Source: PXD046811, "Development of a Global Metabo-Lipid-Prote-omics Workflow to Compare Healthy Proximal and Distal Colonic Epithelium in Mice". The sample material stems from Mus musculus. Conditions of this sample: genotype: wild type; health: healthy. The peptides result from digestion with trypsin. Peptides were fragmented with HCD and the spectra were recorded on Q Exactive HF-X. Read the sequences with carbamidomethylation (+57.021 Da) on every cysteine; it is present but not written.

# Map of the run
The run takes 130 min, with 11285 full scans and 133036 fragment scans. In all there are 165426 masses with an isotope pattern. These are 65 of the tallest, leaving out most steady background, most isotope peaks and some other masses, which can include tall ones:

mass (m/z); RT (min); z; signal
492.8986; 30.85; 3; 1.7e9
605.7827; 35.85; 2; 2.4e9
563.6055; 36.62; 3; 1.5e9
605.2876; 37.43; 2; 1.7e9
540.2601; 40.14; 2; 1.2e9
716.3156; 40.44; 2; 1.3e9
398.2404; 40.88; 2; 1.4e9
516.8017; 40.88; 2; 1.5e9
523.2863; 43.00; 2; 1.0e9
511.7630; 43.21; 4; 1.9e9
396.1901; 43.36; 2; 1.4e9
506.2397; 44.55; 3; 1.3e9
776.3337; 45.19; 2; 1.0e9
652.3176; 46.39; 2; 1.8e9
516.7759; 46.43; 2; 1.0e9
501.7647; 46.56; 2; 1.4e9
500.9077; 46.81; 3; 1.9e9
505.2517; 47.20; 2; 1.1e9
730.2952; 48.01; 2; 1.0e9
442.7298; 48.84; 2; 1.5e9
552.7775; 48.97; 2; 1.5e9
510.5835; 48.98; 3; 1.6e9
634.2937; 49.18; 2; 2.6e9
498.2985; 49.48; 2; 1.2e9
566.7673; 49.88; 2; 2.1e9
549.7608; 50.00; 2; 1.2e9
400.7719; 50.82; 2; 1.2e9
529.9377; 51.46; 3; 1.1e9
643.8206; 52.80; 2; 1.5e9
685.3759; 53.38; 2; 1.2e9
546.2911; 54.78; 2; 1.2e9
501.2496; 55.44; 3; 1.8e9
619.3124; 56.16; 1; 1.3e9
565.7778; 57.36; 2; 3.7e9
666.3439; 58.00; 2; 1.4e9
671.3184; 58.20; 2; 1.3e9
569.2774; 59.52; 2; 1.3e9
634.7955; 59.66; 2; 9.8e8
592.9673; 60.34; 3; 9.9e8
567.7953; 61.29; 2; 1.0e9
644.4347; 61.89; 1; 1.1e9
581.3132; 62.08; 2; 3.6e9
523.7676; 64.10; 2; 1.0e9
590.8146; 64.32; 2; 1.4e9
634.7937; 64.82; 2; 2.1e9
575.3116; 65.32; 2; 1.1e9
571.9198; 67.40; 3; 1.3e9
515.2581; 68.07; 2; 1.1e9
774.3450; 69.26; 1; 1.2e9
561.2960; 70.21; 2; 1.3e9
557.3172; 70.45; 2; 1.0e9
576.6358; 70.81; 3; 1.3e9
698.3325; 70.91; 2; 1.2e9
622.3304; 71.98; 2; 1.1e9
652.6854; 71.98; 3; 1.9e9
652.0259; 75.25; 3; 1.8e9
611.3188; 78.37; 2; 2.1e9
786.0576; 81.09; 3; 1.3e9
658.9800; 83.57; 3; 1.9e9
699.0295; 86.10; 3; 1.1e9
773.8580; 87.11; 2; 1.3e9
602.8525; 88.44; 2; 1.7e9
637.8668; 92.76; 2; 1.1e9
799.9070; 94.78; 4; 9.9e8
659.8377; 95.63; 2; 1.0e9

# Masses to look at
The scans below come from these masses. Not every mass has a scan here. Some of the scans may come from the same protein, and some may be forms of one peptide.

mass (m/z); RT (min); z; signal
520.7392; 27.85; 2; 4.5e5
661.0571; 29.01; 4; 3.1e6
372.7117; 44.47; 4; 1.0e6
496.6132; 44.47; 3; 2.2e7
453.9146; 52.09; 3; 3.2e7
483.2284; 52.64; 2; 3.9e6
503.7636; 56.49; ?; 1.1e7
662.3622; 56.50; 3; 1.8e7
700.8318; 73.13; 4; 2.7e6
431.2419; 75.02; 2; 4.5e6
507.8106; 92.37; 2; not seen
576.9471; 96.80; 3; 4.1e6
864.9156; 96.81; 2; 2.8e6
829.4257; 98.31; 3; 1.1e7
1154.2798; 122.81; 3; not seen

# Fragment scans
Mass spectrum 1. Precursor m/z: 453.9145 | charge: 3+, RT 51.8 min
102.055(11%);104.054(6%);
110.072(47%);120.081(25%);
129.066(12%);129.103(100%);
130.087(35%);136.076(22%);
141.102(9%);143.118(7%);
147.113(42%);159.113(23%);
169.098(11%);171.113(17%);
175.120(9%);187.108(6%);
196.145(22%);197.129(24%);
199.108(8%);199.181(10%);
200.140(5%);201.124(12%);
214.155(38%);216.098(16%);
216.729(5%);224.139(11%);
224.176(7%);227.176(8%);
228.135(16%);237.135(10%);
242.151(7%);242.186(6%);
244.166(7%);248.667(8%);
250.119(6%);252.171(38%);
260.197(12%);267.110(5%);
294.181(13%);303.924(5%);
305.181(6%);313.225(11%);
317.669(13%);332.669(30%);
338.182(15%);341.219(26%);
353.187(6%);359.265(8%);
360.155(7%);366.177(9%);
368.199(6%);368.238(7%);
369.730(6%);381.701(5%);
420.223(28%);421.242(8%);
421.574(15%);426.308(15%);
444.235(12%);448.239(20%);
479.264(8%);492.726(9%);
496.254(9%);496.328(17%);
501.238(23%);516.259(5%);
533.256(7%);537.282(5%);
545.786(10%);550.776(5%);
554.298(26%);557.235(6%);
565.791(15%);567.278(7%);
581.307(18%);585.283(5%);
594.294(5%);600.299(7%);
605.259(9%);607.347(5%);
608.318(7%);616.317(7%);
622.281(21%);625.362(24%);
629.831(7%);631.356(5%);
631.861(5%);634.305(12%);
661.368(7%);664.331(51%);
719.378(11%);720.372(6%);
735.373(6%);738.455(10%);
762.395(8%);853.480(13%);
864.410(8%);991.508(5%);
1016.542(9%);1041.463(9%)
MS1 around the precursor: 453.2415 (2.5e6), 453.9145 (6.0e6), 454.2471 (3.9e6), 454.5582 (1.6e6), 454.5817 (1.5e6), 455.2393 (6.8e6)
Putative IDs:
1. KTNYDIEHVIK - firm
From: Annexin A6 (Anxa6, P14824)
Annotated peaks:
ion	m/z
y1	147.113
y2	260.197
y3	359.265
y4	496.328
y4++	248.667
y5	625.362
y6	738.455
y6++	369.730
y7	853.480
y8	1016.542
y9++	565.791
y10++	616.317
b5	622.281
b6	735.373
b7	864.410
b8++	501.238
b9++	550.776
y1-H2O	129.103
y1-NH3	130.087
y2-H2O	242.186
y5-H2O	607.347
b5-NH3	605.259
b8-NH3++	492.726
precursor-NH3+++	448.239
internal EHV	366.177
internal IEHV	479.264
immonium E	102.055
immonium H	110.072
immonium Y	136.076

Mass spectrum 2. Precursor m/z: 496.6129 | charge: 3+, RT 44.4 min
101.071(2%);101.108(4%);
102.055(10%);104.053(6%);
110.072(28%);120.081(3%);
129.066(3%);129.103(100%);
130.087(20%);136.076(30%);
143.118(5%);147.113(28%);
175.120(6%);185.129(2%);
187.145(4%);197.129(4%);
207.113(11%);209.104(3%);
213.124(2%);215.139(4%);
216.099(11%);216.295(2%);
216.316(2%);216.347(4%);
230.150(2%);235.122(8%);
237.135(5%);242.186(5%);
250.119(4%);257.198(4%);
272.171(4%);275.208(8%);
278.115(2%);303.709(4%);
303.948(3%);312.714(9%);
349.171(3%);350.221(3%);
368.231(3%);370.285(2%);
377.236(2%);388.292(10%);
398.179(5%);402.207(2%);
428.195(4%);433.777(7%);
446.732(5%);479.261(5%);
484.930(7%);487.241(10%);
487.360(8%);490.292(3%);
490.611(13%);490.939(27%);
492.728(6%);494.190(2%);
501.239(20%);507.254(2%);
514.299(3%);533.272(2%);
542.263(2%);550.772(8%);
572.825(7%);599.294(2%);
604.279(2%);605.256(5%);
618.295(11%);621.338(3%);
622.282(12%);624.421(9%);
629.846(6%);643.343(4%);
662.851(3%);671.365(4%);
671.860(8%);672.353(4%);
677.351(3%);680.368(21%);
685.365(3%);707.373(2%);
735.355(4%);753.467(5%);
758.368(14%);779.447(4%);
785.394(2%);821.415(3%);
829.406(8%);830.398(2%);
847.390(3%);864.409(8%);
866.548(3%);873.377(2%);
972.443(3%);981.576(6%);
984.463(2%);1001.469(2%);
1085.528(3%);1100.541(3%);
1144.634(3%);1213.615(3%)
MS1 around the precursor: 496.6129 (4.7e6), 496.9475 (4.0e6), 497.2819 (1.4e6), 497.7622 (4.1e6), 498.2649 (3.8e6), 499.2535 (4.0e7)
Relative to scan 1, the neutral mass is about 128.10 Da heavier. Recurring here: scan 1's b5, b7, b8++, b9++ and y1. Moved by the same mass, divided by the ion's charge: that scan's y2 to 388.292 (y3 here), y3 to 487.360 (y4 here), y4 to 624.421 (y5 here), y4++ to 312.714 (y5++ here), y5 to 753.467 (y6 here).
Putative IDs:
1. KTNYDIEHVIKK - firm
From: Annexin A6 (Anxa6, P14824)
Annotated peaks:
ion	m/z
y1	147.113
y2	275.208
y3	388.292
y4	487.360
y5	624.421
y5++	312.714
y6	753.467
y6++	377.236
y7	866.548
y7++	433.777
y8	981.576
y9	1144.634
y9++	572.825
y10++	629.846
y11++	680.368
b2	230.150
b4	507.254
b5	622.282
b7	864.409
b8	1001.469
b8++	501.239
b9	1100.541
b9++	550.772
b10	1213.615
b11++	671.365
y1-H2O	129.103
y1-NH3	130.087
y2-H2O	257.198
y6-H2O++	368.231
y10-NH3++	621.338
y11-NH3++	671.860
b2-NH3	213.124
b5-H2O	604.279
b5-NH3	605.256
b7-NH3	847.390
b8-NH3++	492.728
b9-NH3++	542.263
b11-NH3++	662.851
a1	101.108
a4	479.261
precursor-H2O+++	490.611
precursor-NH3+++	490.939
internal TN	216.099
internal HV	237.135
internal IK	242.186
internal NY-CO	250.119
internal NY	278.115
internal HVI	350.221
internal TNYD	494.190
immonium E	102.055
immonium H	110.072
immonium Y	136.076

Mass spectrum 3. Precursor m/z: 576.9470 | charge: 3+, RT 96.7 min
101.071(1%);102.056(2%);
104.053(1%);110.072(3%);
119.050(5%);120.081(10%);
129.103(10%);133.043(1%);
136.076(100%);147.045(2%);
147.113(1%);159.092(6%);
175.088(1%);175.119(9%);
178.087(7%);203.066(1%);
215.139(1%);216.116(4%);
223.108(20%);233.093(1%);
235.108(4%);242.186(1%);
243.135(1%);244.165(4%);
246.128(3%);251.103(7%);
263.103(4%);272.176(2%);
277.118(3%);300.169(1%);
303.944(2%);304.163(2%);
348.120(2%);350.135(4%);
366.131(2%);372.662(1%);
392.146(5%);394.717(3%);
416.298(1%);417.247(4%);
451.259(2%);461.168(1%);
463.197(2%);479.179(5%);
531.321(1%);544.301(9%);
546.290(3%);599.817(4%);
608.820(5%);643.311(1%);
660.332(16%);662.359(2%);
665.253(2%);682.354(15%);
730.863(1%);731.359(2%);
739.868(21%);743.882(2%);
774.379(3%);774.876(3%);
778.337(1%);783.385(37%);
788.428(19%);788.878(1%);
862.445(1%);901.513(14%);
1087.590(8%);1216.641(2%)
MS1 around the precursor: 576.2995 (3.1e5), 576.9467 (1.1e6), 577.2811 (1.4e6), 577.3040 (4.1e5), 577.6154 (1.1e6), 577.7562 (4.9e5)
Putative IDs:
1. YSDFEWLKNELER - firm
From: Sorting nexin-12 (Snx12, O70493)
Annotated peaks:
ion	m/z
y1	175.119
y2	304.163
y3	417.247
y4	546.290
y5	660.332
y6	788.428
y6++	394.717
y7	901.513
y7++	451.259
y8	1087.590
y8++	544.301
y9	1216.641
y9++	608.820
y10++	682.354
y11++	739.868
y12++	783.385
b2	251.103
b3	366.131
y5-NH3	643.311
y9-H2O++	599.817
y11-H2O++	730.863
y11-NH3++	731.359
y12-H2O++	774.379
y12-NH3++	774.876
b2-H2O	233.093
b3-H2O	348.120
a2	223.108
internal SD	203.066
internal EL-CO	215.139
internal DF-CO	235.108
internal LK	242.186
internal EL	243.135
internal DF	263.103
internal WL-CO	272.176
internal FE	277.118
internal WL	300.169
internal SDF	350.135
internal DFE	392.146
internal FEW	463.197
internal SDFE	479.179
immonium E	102.056
immonium F	120.081
immonium Y	136.076
immonium W	159.092

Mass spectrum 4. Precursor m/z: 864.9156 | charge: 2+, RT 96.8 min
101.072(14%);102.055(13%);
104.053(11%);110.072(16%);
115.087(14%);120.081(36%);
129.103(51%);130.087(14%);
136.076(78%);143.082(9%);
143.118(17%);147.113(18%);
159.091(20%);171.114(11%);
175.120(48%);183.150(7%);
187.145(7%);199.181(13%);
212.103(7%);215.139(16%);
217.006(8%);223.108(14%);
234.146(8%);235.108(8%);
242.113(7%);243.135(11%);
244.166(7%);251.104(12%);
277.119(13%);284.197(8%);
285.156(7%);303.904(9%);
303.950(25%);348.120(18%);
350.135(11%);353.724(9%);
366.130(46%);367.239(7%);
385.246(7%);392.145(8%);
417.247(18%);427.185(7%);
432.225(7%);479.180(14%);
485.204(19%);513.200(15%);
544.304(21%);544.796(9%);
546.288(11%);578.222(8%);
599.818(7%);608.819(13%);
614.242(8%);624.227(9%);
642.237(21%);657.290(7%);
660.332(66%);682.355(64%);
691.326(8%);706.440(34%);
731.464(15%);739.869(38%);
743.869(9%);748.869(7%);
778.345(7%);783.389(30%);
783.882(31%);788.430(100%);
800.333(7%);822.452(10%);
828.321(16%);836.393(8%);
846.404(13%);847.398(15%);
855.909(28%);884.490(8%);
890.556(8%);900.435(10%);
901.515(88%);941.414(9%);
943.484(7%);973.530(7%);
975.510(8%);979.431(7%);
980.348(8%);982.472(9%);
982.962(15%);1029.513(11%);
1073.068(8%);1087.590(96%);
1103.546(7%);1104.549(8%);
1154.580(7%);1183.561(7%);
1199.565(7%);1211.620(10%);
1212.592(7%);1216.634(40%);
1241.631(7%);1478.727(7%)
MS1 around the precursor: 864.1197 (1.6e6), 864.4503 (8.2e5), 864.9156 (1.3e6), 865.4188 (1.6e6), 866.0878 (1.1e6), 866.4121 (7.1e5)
The same neutral mass as scan 3, at another charge and at about the same time. Recurring here: scan 3's y7, y8, y8++, y9, y9++, y10++, y11++ and y12++.
Putative IDs:
1. YSDFEWLKNELER - firm
From: Sorting nexin-12 (Snx12, O70493)
Annotated peaks:
ion	m/z
y1	175.120
y3	417.247
y4	546.288
y5	660.332
y6	788.430
y7	901.515
y8	1087.590
y8++	544.304
y9	1216.634
y9++	608.819
y10++	682.355
y11	1478.727
y11++	739.869
y12++	783.389
b2	251.104
b3	366.130
b4	513.200
b5	642.237
b6	828.321
b7	941.414
b9	1183.561
y7-NH3	884.490
y9-H2O++	599.818
b3-H2O	348.120
b5-H2O	624.227
a2	223.108
a4	485.204
a6	800.333
precursor-H2O++	855.909
internal EL-CO	215.139
internal EL	243.135
internal FE	277.119
internal SDF	350.135
internal DFE	392.145
internal SDFE	479.180
internal DFEW	578.222
immonium E	102.055
immonium F	120.081
immonium Y	136.076
immonium W	159.091

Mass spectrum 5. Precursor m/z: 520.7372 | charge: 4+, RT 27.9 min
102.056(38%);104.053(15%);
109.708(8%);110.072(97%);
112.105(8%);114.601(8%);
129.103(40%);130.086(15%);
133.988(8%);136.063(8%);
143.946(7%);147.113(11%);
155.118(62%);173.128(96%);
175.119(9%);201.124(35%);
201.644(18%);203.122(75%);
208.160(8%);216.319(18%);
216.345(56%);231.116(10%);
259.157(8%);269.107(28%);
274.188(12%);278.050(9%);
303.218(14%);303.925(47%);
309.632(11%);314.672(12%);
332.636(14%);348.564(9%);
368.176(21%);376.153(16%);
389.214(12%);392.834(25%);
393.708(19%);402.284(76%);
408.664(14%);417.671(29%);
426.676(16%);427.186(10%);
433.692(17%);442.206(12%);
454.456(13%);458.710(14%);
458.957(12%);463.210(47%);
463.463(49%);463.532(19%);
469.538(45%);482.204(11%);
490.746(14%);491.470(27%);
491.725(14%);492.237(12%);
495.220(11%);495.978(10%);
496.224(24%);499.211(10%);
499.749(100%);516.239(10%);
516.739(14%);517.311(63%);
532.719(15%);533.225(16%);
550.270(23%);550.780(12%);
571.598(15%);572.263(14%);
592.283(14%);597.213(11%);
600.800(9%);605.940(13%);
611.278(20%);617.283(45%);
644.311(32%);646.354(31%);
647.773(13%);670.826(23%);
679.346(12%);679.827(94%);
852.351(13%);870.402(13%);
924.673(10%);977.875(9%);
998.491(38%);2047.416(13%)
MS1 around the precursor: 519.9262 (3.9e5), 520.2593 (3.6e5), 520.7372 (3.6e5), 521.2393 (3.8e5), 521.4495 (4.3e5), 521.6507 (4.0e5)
Putative IDs:
1. VMHTQCHSTPDS[Dehydrated]AEDVRK - fair
2. VMHTQCHSTPDSAE[Dehydrated]DVRK - speculative
The fragments leave the site open.
From: Alpha-2-HS-glycoprotein (Ahsg, P29699)
Annotated peaks (best match):
ion	m/z
y1	147.113
y2	303.218
y3	402.284
y3++	201.644
y4	517.311
y4++	259.157
y5	646.354
y7++	393.708
y9	998.491
y9++	499.749
y10++	550.270
y13+++	495.220
y15+++	571.598
y16+++	617.283
y16++++	463.210
b2	231.116
b3	368.176
b11++	647.773
y1-H2O	129.103
y1-NH3	130.086
y5-H2O++	314.672
y9-H2O++	490.746
b8-H2O++	482.204
b9-H2O++	532.719
b9-NH3++	533.225
a2	203.122
precursor-H2O++++	516.239
internal PDS[Dehydrated]AED	597.213
immonium E	102.056
immonium M	104.053
immonium H	110.072
y16++++ 13C	463.463

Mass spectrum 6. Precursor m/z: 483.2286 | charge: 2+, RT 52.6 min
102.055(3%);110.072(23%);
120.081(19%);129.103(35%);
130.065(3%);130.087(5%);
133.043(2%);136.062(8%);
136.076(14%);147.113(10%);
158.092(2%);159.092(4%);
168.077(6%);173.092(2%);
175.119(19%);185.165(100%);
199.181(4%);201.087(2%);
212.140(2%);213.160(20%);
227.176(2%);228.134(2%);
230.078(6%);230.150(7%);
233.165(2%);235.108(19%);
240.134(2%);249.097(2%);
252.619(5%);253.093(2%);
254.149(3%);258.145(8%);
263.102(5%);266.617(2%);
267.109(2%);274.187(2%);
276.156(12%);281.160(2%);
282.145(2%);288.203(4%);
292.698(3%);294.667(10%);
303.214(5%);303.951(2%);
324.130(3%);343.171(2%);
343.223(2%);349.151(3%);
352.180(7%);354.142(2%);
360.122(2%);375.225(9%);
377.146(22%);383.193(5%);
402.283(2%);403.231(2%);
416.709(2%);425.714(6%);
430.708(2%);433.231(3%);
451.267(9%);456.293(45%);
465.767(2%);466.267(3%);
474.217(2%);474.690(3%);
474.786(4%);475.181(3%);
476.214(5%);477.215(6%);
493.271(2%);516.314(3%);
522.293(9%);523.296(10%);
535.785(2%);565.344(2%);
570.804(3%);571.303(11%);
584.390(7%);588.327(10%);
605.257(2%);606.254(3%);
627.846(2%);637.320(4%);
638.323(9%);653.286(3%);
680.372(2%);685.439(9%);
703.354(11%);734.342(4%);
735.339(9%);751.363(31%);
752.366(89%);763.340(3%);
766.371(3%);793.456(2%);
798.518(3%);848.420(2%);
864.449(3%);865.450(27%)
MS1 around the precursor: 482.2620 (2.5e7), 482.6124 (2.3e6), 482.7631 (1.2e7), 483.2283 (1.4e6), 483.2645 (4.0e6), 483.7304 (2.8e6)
Putative IDs:
1. DFDHYIR - firm
From: Kynurenine--oxoglutarate transaminase 1 (Kyat1, Q8BTY1)
Annotated peaks:
ion	m/z
y1	175.119
y2	288.203
y3	451.267
y4	588.327
y4++	294.667
y5	703.354
y5++	352.180
y6++	425.714
b2	263.102
y1-NH3	158.092
y4-NH3	571.303
y5-H2O++	343.171
y6-H2O++	416.709
b3-H2O	360.122
a2	235.108
immonium H	110.072
immonium F	120.081
immonium Y	136.076
Probable second peptide in the scan: VINDFVEK (2+, m/z 482.26): y1 147.113, b2 213.160, y2 276.156, y3 375.225, y4 522.293, y5 637.320, y6 751.363, y7 864.449

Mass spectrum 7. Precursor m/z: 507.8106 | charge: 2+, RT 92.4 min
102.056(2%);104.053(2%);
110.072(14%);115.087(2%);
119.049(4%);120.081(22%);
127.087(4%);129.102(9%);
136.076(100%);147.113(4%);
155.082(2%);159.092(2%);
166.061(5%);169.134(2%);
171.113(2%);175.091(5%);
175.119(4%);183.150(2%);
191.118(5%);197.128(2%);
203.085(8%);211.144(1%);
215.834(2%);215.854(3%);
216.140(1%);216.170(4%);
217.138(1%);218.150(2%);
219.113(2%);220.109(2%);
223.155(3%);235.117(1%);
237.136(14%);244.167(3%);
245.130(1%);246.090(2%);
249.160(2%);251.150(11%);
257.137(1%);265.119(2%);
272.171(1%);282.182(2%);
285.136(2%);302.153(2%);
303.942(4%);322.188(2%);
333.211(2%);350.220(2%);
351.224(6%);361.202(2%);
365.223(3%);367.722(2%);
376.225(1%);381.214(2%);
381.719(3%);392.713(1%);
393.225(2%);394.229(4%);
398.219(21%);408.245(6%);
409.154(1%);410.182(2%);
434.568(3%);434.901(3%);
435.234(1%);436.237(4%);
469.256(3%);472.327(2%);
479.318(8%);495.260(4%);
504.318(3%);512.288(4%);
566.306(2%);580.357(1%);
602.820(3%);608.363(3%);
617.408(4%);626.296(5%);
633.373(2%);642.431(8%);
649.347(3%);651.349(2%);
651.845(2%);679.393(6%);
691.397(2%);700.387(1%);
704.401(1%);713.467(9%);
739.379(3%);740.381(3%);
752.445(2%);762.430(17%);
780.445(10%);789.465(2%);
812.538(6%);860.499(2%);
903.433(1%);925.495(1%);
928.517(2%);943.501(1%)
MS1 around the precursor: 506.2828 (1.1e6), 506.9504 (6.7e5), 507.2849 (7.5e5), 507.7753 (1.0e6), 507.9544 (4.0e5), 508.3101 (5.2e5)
Putative IDs:
1. AMVAGLALLR - good
From: eEF1A lysine and N-terminal methyltransferase (Mettl13, Q91YR5)
Annotated peaks:
ion	m/z
y1	175.119
y4	472.327
y6	642.431
y7	713.467
y8	812.538
b2	203.085
b3	302.153
a2	175.091
immonium M	104.053

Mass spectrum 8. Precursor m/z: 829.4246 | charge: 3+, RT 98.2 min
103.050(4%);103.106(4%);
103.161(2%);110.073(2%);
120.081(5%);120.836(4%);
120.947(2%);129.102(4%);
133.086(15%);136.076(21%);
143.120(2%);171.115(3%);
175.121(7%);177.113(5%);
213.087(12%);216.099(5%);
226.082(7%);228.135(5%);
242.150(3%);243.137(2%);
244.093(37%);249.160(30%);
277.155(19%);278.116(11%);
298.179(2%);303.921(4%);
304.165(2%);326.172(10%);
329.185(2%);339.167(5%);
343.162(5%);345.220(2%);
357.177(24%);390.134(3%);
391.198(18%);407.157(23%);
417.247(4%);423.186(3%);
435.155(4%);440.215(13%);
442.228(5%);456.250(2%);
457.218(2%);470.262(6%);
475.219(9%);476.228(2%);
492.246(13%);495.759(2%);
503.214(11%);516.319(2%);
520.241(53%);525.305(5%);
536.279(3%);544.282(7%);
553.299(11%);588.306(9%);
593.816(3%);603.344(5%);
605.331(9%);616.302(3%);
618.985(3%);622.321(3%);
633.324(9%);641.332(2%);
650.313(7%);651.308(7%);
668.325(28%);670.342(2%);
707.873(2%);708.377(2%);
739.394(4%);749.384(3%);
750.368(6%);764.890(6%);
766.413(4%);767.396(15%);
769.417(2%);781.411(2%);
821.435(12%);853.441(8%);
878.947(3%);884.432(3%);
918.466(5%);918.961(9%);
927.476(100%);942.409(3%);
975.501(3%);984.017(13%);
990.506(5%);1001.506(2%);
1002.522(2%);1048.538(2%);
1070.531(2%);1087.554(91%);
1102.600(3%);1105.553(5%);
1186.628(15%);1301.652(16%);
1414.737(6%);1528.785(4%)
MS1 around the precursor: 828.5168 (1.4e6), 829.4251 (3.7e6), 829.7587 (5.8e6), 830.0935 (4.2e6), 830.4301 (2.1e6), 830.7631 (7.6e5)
Putative IDs:
1. IYNEIPDINLDVPHSYSVLER - firm
From: Programmed cell death protein 4 (Pdcd4, Q61823)
Annotated peaks:
ion	m/z
y1	175.121
y2	304.165
y3	417.247
y4	516.319
y5	603.344
y6	766.413
y7	853.441
y8	990.506
y8++	495.759
y9	1087.554
y9++	544.282
y10	1186.628
y10++	593.816
y11	1301.652
y12	1414.737
y12++	707.873
y13	1528.785
y13++	764.890
y14++	821.435
y15++	878.947
y16++	927.476
y17++	984.017
y18++	1048.538
y19++	1105.553
b2	277.155
b3	391.198
b4	520.241
b5	633.324
y6-NH3	749.384
y9-NH3	1070.531
y16-H2O++	918.466
y16-NH3++	918.961
y17-NH3++	975.501
b4-NH3	503.214
b5-NH3	616.302
a2	249.160
a4	492.246
a5	605.331
internal PD	213.087
internal NE-CO	216.099
internal NE-H2O	226.082
internal IN	228.135
internal EI	243.137
internal NE	244.093
internal YN	278.116
internal IPD	326.172
internal NEI-H2O	339.167
internal DIN	343.162
internal NEI	357.177
internal YNE	407.157
internal PDIN	440.215
internal NLDV	442.228
internal DINL	456.250
internal PDINL	553.299
internal PDINLD	668.325
immonium H	110.073
immonium Y	136.076
y12++ 13C	708.377

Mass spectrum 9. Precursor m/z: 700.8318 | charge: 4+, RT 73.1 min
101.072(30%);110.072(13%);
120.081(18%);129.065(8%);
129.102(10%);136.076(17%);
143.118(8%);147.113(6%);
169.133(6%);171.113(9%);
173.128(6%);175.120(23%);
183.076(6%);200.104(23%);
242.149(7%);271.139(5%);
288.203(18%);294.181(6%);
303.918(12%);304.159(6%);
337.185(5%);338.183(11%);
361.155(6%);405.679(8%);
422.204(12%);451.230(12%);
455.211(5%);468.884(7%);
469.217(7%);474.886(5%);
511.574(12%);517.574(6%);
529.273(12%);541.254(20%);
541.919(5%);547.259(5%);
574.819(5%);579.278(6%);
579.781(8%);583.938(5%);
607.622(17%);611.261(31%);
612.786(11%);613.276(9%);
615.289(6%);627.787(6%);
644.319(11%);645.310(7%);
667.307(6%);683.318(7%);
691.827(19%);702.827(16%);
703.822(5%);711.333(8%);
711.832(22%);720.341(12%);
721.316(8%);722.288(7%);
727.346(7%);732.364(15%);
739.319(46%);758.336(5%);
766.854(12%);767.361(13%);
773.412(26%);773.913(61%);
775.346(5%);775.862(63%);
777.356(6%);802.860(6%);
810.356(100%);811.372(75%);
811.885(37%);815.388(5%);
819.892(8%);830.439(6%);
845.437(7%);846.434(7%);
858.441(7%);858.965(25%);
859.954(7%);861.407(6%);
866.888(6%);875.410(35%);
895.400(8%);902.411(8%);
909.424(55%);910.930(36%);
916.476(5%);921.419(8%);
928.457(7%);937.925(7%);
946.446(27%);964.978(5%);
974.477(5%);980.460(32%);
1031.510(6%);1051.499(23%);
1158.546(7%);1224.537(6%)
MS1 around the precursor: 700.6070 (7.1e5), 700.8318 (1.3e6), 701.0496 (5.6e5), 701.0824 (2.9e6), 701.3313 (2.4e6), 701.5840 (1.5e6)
Putative IDs:
1. TVHQNSIFHCPTQAQAAVAQCFER - firm
From: Kynurenine--oxoglutarate transaminase 1 (Kyat1, Q8BTY1)
Annotated peaks:
ion	m/z
y1	175.120
y2	304.159
y3	451.230
y4	611.261
y5	739.319
y6	810.356
y6++	405.679
y7	909.424
y7++	455.211
y8	980.460
y9	1051.499
b3	338.183
b6	667.307
b10	1224.537
b10++	612.786
b12++	711.832
b12+++	474.886
b13++	775.862
b13+++	517.574
b14++	811.372
b14+++	541.254
b15++	875.410
b15+++	583.938
b16++	910.930
b16+++	607.622
b17++	946.446
b19++	1031.510
y5-H2O	721.316
y5-NH3	722.288
y5-H2O++	361.155
b12-H2O++	702.827
b13-H2O++	766.854
b13-NH3++	767.361
b14-NH3++	802.860
b15-NH3++	866.888
b16-NH3++	902.411
b17-NH3++	937.925
a2	173.128
internal AV-CO	143.118
internal AV	171.113
internal QA	200.104
internal AAV	242.149
internal AQA	271.139
immonium Q	101.072
immonium H	110.072
immonium F	120.081

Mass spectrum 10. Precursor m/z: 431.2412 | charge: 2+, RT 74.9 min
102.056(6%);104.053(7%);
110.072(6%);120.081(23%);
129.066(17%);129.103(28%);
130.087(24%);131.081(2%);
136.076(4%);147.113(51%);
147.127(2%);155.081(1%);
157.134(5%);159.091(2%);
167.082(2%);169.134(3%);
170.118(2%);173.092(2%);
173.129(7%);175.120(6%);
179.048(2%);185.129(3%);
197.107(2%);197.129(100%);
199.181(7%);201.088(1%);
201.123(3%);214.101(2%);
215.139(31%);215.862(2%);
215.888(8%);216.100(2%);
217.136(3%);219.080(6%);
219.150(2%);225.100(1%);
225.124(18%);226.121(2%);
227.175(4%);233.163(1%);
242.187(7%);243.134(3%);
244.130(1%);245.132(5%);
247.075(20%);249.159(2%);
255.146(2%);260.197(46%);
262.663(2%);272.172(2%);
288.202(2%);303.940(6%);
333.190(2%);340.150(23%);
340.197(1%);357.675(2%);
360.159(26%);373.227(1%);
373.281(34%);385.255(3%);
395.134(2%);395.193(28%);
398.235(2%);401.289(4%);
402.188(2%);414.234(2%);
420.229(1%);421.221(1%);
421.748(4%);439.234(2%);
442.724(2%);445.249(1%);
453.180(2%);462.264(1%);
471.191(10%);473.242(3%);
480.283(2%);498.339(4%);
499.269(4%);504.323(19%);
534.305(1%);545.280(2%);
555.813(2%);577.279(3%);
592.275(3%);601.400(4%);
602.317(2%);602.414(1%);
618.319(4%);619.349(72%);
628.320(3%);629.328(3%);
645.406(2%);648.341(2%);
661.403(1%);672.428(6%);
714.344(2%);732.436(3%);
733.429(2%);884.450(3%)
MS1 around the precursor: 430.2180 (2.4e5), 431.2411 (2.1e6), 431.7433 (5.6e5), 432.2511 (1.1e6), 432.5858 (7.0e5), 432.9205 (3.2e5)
Putative IDs:
1. EIDMLLK - firm
From: Programmed cell death protein 4 (Pdcd4, Q61823)
Annotated peaks:
ion	m/z
y1	147.113
y2	260.197
y3	373.281
y4	504.323
y5	619.349
y6	732.436
b2	243.134
y1-H2O	129.103
y1-NH3	130.087
y2-H2O	242.187
y5-NH3	602.317
b2-H2O	225.124
b3-H2O	340.150
b4-H2O	471.191
a1	102.056
a2	215.139
internal LL-CO	199.181
internal ML-CO	217.136
internal DM-CO	219.080
internal LL	227.175
internal ML	245.132
internal DM	247.075
internal IDM	360.159
internal IDML	473.242
immonium M	104.053

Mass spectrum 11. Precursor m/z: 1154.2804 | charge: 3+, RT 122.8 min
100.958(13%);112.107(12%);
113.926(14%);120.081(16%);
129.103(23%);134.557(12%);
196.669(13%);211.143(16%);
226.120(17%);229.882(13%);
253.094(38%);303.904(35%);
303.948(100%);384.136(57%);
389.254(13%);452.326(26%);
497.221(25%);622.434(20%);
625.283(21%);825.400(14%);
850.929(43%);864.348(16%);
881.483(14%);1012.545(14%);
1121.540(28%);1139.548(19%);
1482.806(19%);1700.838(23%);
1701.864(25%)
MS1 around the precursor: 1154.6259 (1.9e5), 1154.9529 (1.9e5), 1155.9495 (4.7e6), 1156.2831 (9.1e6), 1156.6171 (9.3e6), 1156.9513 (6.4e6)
Putative IDs:
1. DHMIQSLQSVGLKPLIPQGSYFLIADISDFK - good
From: Kynurenine--oxoglutarate transaminase 1 (Kyat1, Q8BTY1)
Annotated peaks:
ion	m/z
y15	1700.838
y15++	850.929
y18++	1012.545
y27++	1482.806
b2	253.094
b3	384.136
b4	497.221
b5	625.283
b7	825.400
b10	1139.548
y1-H2O	129.103
b10-H2O	1121.540
internal PL	211.143
internal PQ	226.120
internal LKPL	452.326
immonium F	120.081

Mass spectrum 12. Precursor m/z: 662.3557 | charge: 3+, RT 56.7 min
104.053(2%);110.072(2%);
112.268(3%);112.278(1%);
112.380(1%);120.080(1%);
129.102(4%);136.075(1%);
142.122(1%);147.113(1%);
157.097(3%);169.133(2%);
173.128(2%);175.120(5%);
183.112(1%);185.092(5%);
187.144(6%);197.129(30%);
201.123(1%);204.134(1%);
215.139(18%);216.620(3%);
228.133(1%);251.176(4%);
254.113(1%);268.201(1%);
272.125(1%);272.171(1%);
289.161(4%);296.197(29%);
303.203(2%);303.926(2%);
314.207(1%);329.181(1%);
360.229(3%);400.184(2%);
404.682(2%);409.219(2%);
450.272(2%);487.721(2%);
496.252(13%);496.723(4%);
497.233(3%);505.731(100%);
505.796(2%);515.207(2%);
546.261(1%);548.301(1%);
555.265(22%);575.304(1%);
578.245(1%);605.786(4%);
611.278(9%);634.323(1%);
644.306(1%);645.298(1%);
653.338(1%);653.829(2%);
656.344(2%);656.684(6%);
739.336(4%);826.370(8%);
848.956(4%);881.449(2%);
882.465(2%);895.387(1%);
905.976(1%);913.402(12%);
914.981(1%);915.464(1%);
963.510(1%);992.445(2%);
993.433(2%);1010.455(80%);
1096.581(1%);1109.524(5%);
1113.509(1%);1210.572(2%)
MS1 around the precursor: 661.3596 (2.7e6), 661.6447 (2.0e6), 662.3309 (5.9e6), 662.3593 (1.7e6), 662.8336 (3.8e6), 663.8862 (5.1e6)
Putative IDs:
1. RILISLATGNREEGGENR - tentative
From: Annexin A6 (Anxa6, P14824), if the peptide is right
Annotated peaks:
ion	m/z
y1	175.120
y2	289.161
y12++	645.298
y17++	914.981
b16++	848.956
b17++	905.976
precursor-NH3+++	656.684

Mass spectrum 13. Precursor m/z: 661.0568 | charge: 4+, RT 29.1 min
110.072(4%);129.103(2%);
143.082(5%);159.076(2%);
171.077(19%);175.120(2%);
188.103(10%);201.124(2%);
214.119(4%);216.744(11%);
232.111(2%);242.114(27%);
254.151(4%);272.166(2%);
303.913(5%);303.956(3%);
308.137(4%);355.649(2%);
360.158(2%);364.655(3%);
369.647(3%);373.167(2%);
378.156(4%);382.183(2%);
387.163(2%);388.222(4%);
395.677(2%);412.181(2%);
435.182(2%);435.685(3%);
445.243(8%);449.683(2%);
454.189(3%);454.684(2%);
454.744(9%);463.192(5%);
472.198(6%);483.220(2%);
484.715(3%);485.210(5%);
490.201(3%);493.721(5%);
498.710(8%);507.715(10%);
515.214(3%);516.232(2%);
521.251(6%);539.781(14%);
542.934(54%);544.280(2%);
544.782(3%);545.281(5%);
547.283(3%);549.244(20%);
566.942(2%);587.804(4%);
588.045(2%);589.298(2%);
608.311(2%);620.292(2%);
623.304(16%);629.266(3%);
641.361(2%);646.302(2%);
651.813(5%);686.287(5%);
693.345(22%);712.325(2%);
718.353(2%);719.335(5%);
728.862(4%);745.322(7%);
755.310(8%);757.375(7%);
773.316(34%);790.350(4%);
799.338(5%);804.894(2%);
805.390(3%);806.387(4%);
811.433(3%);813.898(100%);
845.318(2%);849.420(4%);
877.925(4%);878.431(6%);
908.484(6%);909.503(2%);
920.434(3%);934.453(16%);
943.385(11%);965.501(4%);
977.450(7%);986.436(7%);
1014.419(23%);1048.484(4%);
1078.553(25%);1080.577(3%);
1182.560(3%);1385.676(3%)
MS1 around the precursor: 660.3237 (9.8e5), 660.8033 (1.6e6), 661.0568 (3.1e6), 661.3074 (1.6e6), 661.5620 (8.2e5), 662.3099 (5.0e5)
Putative IDs: no peptide assigned

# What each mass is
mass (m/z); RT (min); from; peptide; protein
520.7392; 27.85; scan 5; VMHTQCHSTPDS[Dehydrated]AEDVRK (site uncertain); Ahsg
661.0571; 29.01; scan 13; unassigned; -
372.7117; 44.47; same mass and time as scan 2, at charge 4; KTNYDIEHVIKK; Anxa6
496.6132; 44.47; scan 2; KTNYDIEHVIKK; Anxa6
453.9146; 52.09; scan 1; KTNYDIEHVIK; Anxa6
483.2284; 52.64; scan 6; DFDHYIR; Kyat1
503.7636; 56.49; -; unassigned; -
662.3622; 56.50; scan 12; RILISLATGNREEGGENR (uncertain); Anxa6, if the peptide is right
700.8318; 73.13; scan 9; TVHQNSIFHCPTQAQAAVAQCFER; Kyat1
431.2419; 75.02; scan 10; EIDMLLK; Pdcd4
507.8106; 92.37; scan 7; AMVAGLALLR; Mettl13
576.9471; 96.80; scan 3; YSDFEWLKNELER; Snx12
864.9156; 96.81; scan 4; YSDFEWLKNELER; Snx12
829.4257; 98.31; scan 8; IYNEIPDINLDVPHSYSVLER; Pdcd4
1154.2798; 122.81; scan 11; DHMIQSLQSVGLKPLIPQGSYFLIADISDFK; Kyat1

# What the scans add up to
- Scans 1 and 2: 2 peptides of Annexin A6 (Anxa6, P14824). These scans cover residues 569-580 of its 673 residues. Scan 12 may belong here too.
- Scans 6, 9 and 11: 3 peptides of Kynurenine--oxoglutarate transaminase 1 (Kyat1, Q8BTY1). These scans cover residues 271-294, 318-348 and 392-398 of its 424 residues.
- Scans 8 and 10: 2 peptides of Programmed cell death protein 4 (Pdcd4, Q61823). These scans cover residues 330-336 and 408-428 of its 469 residues.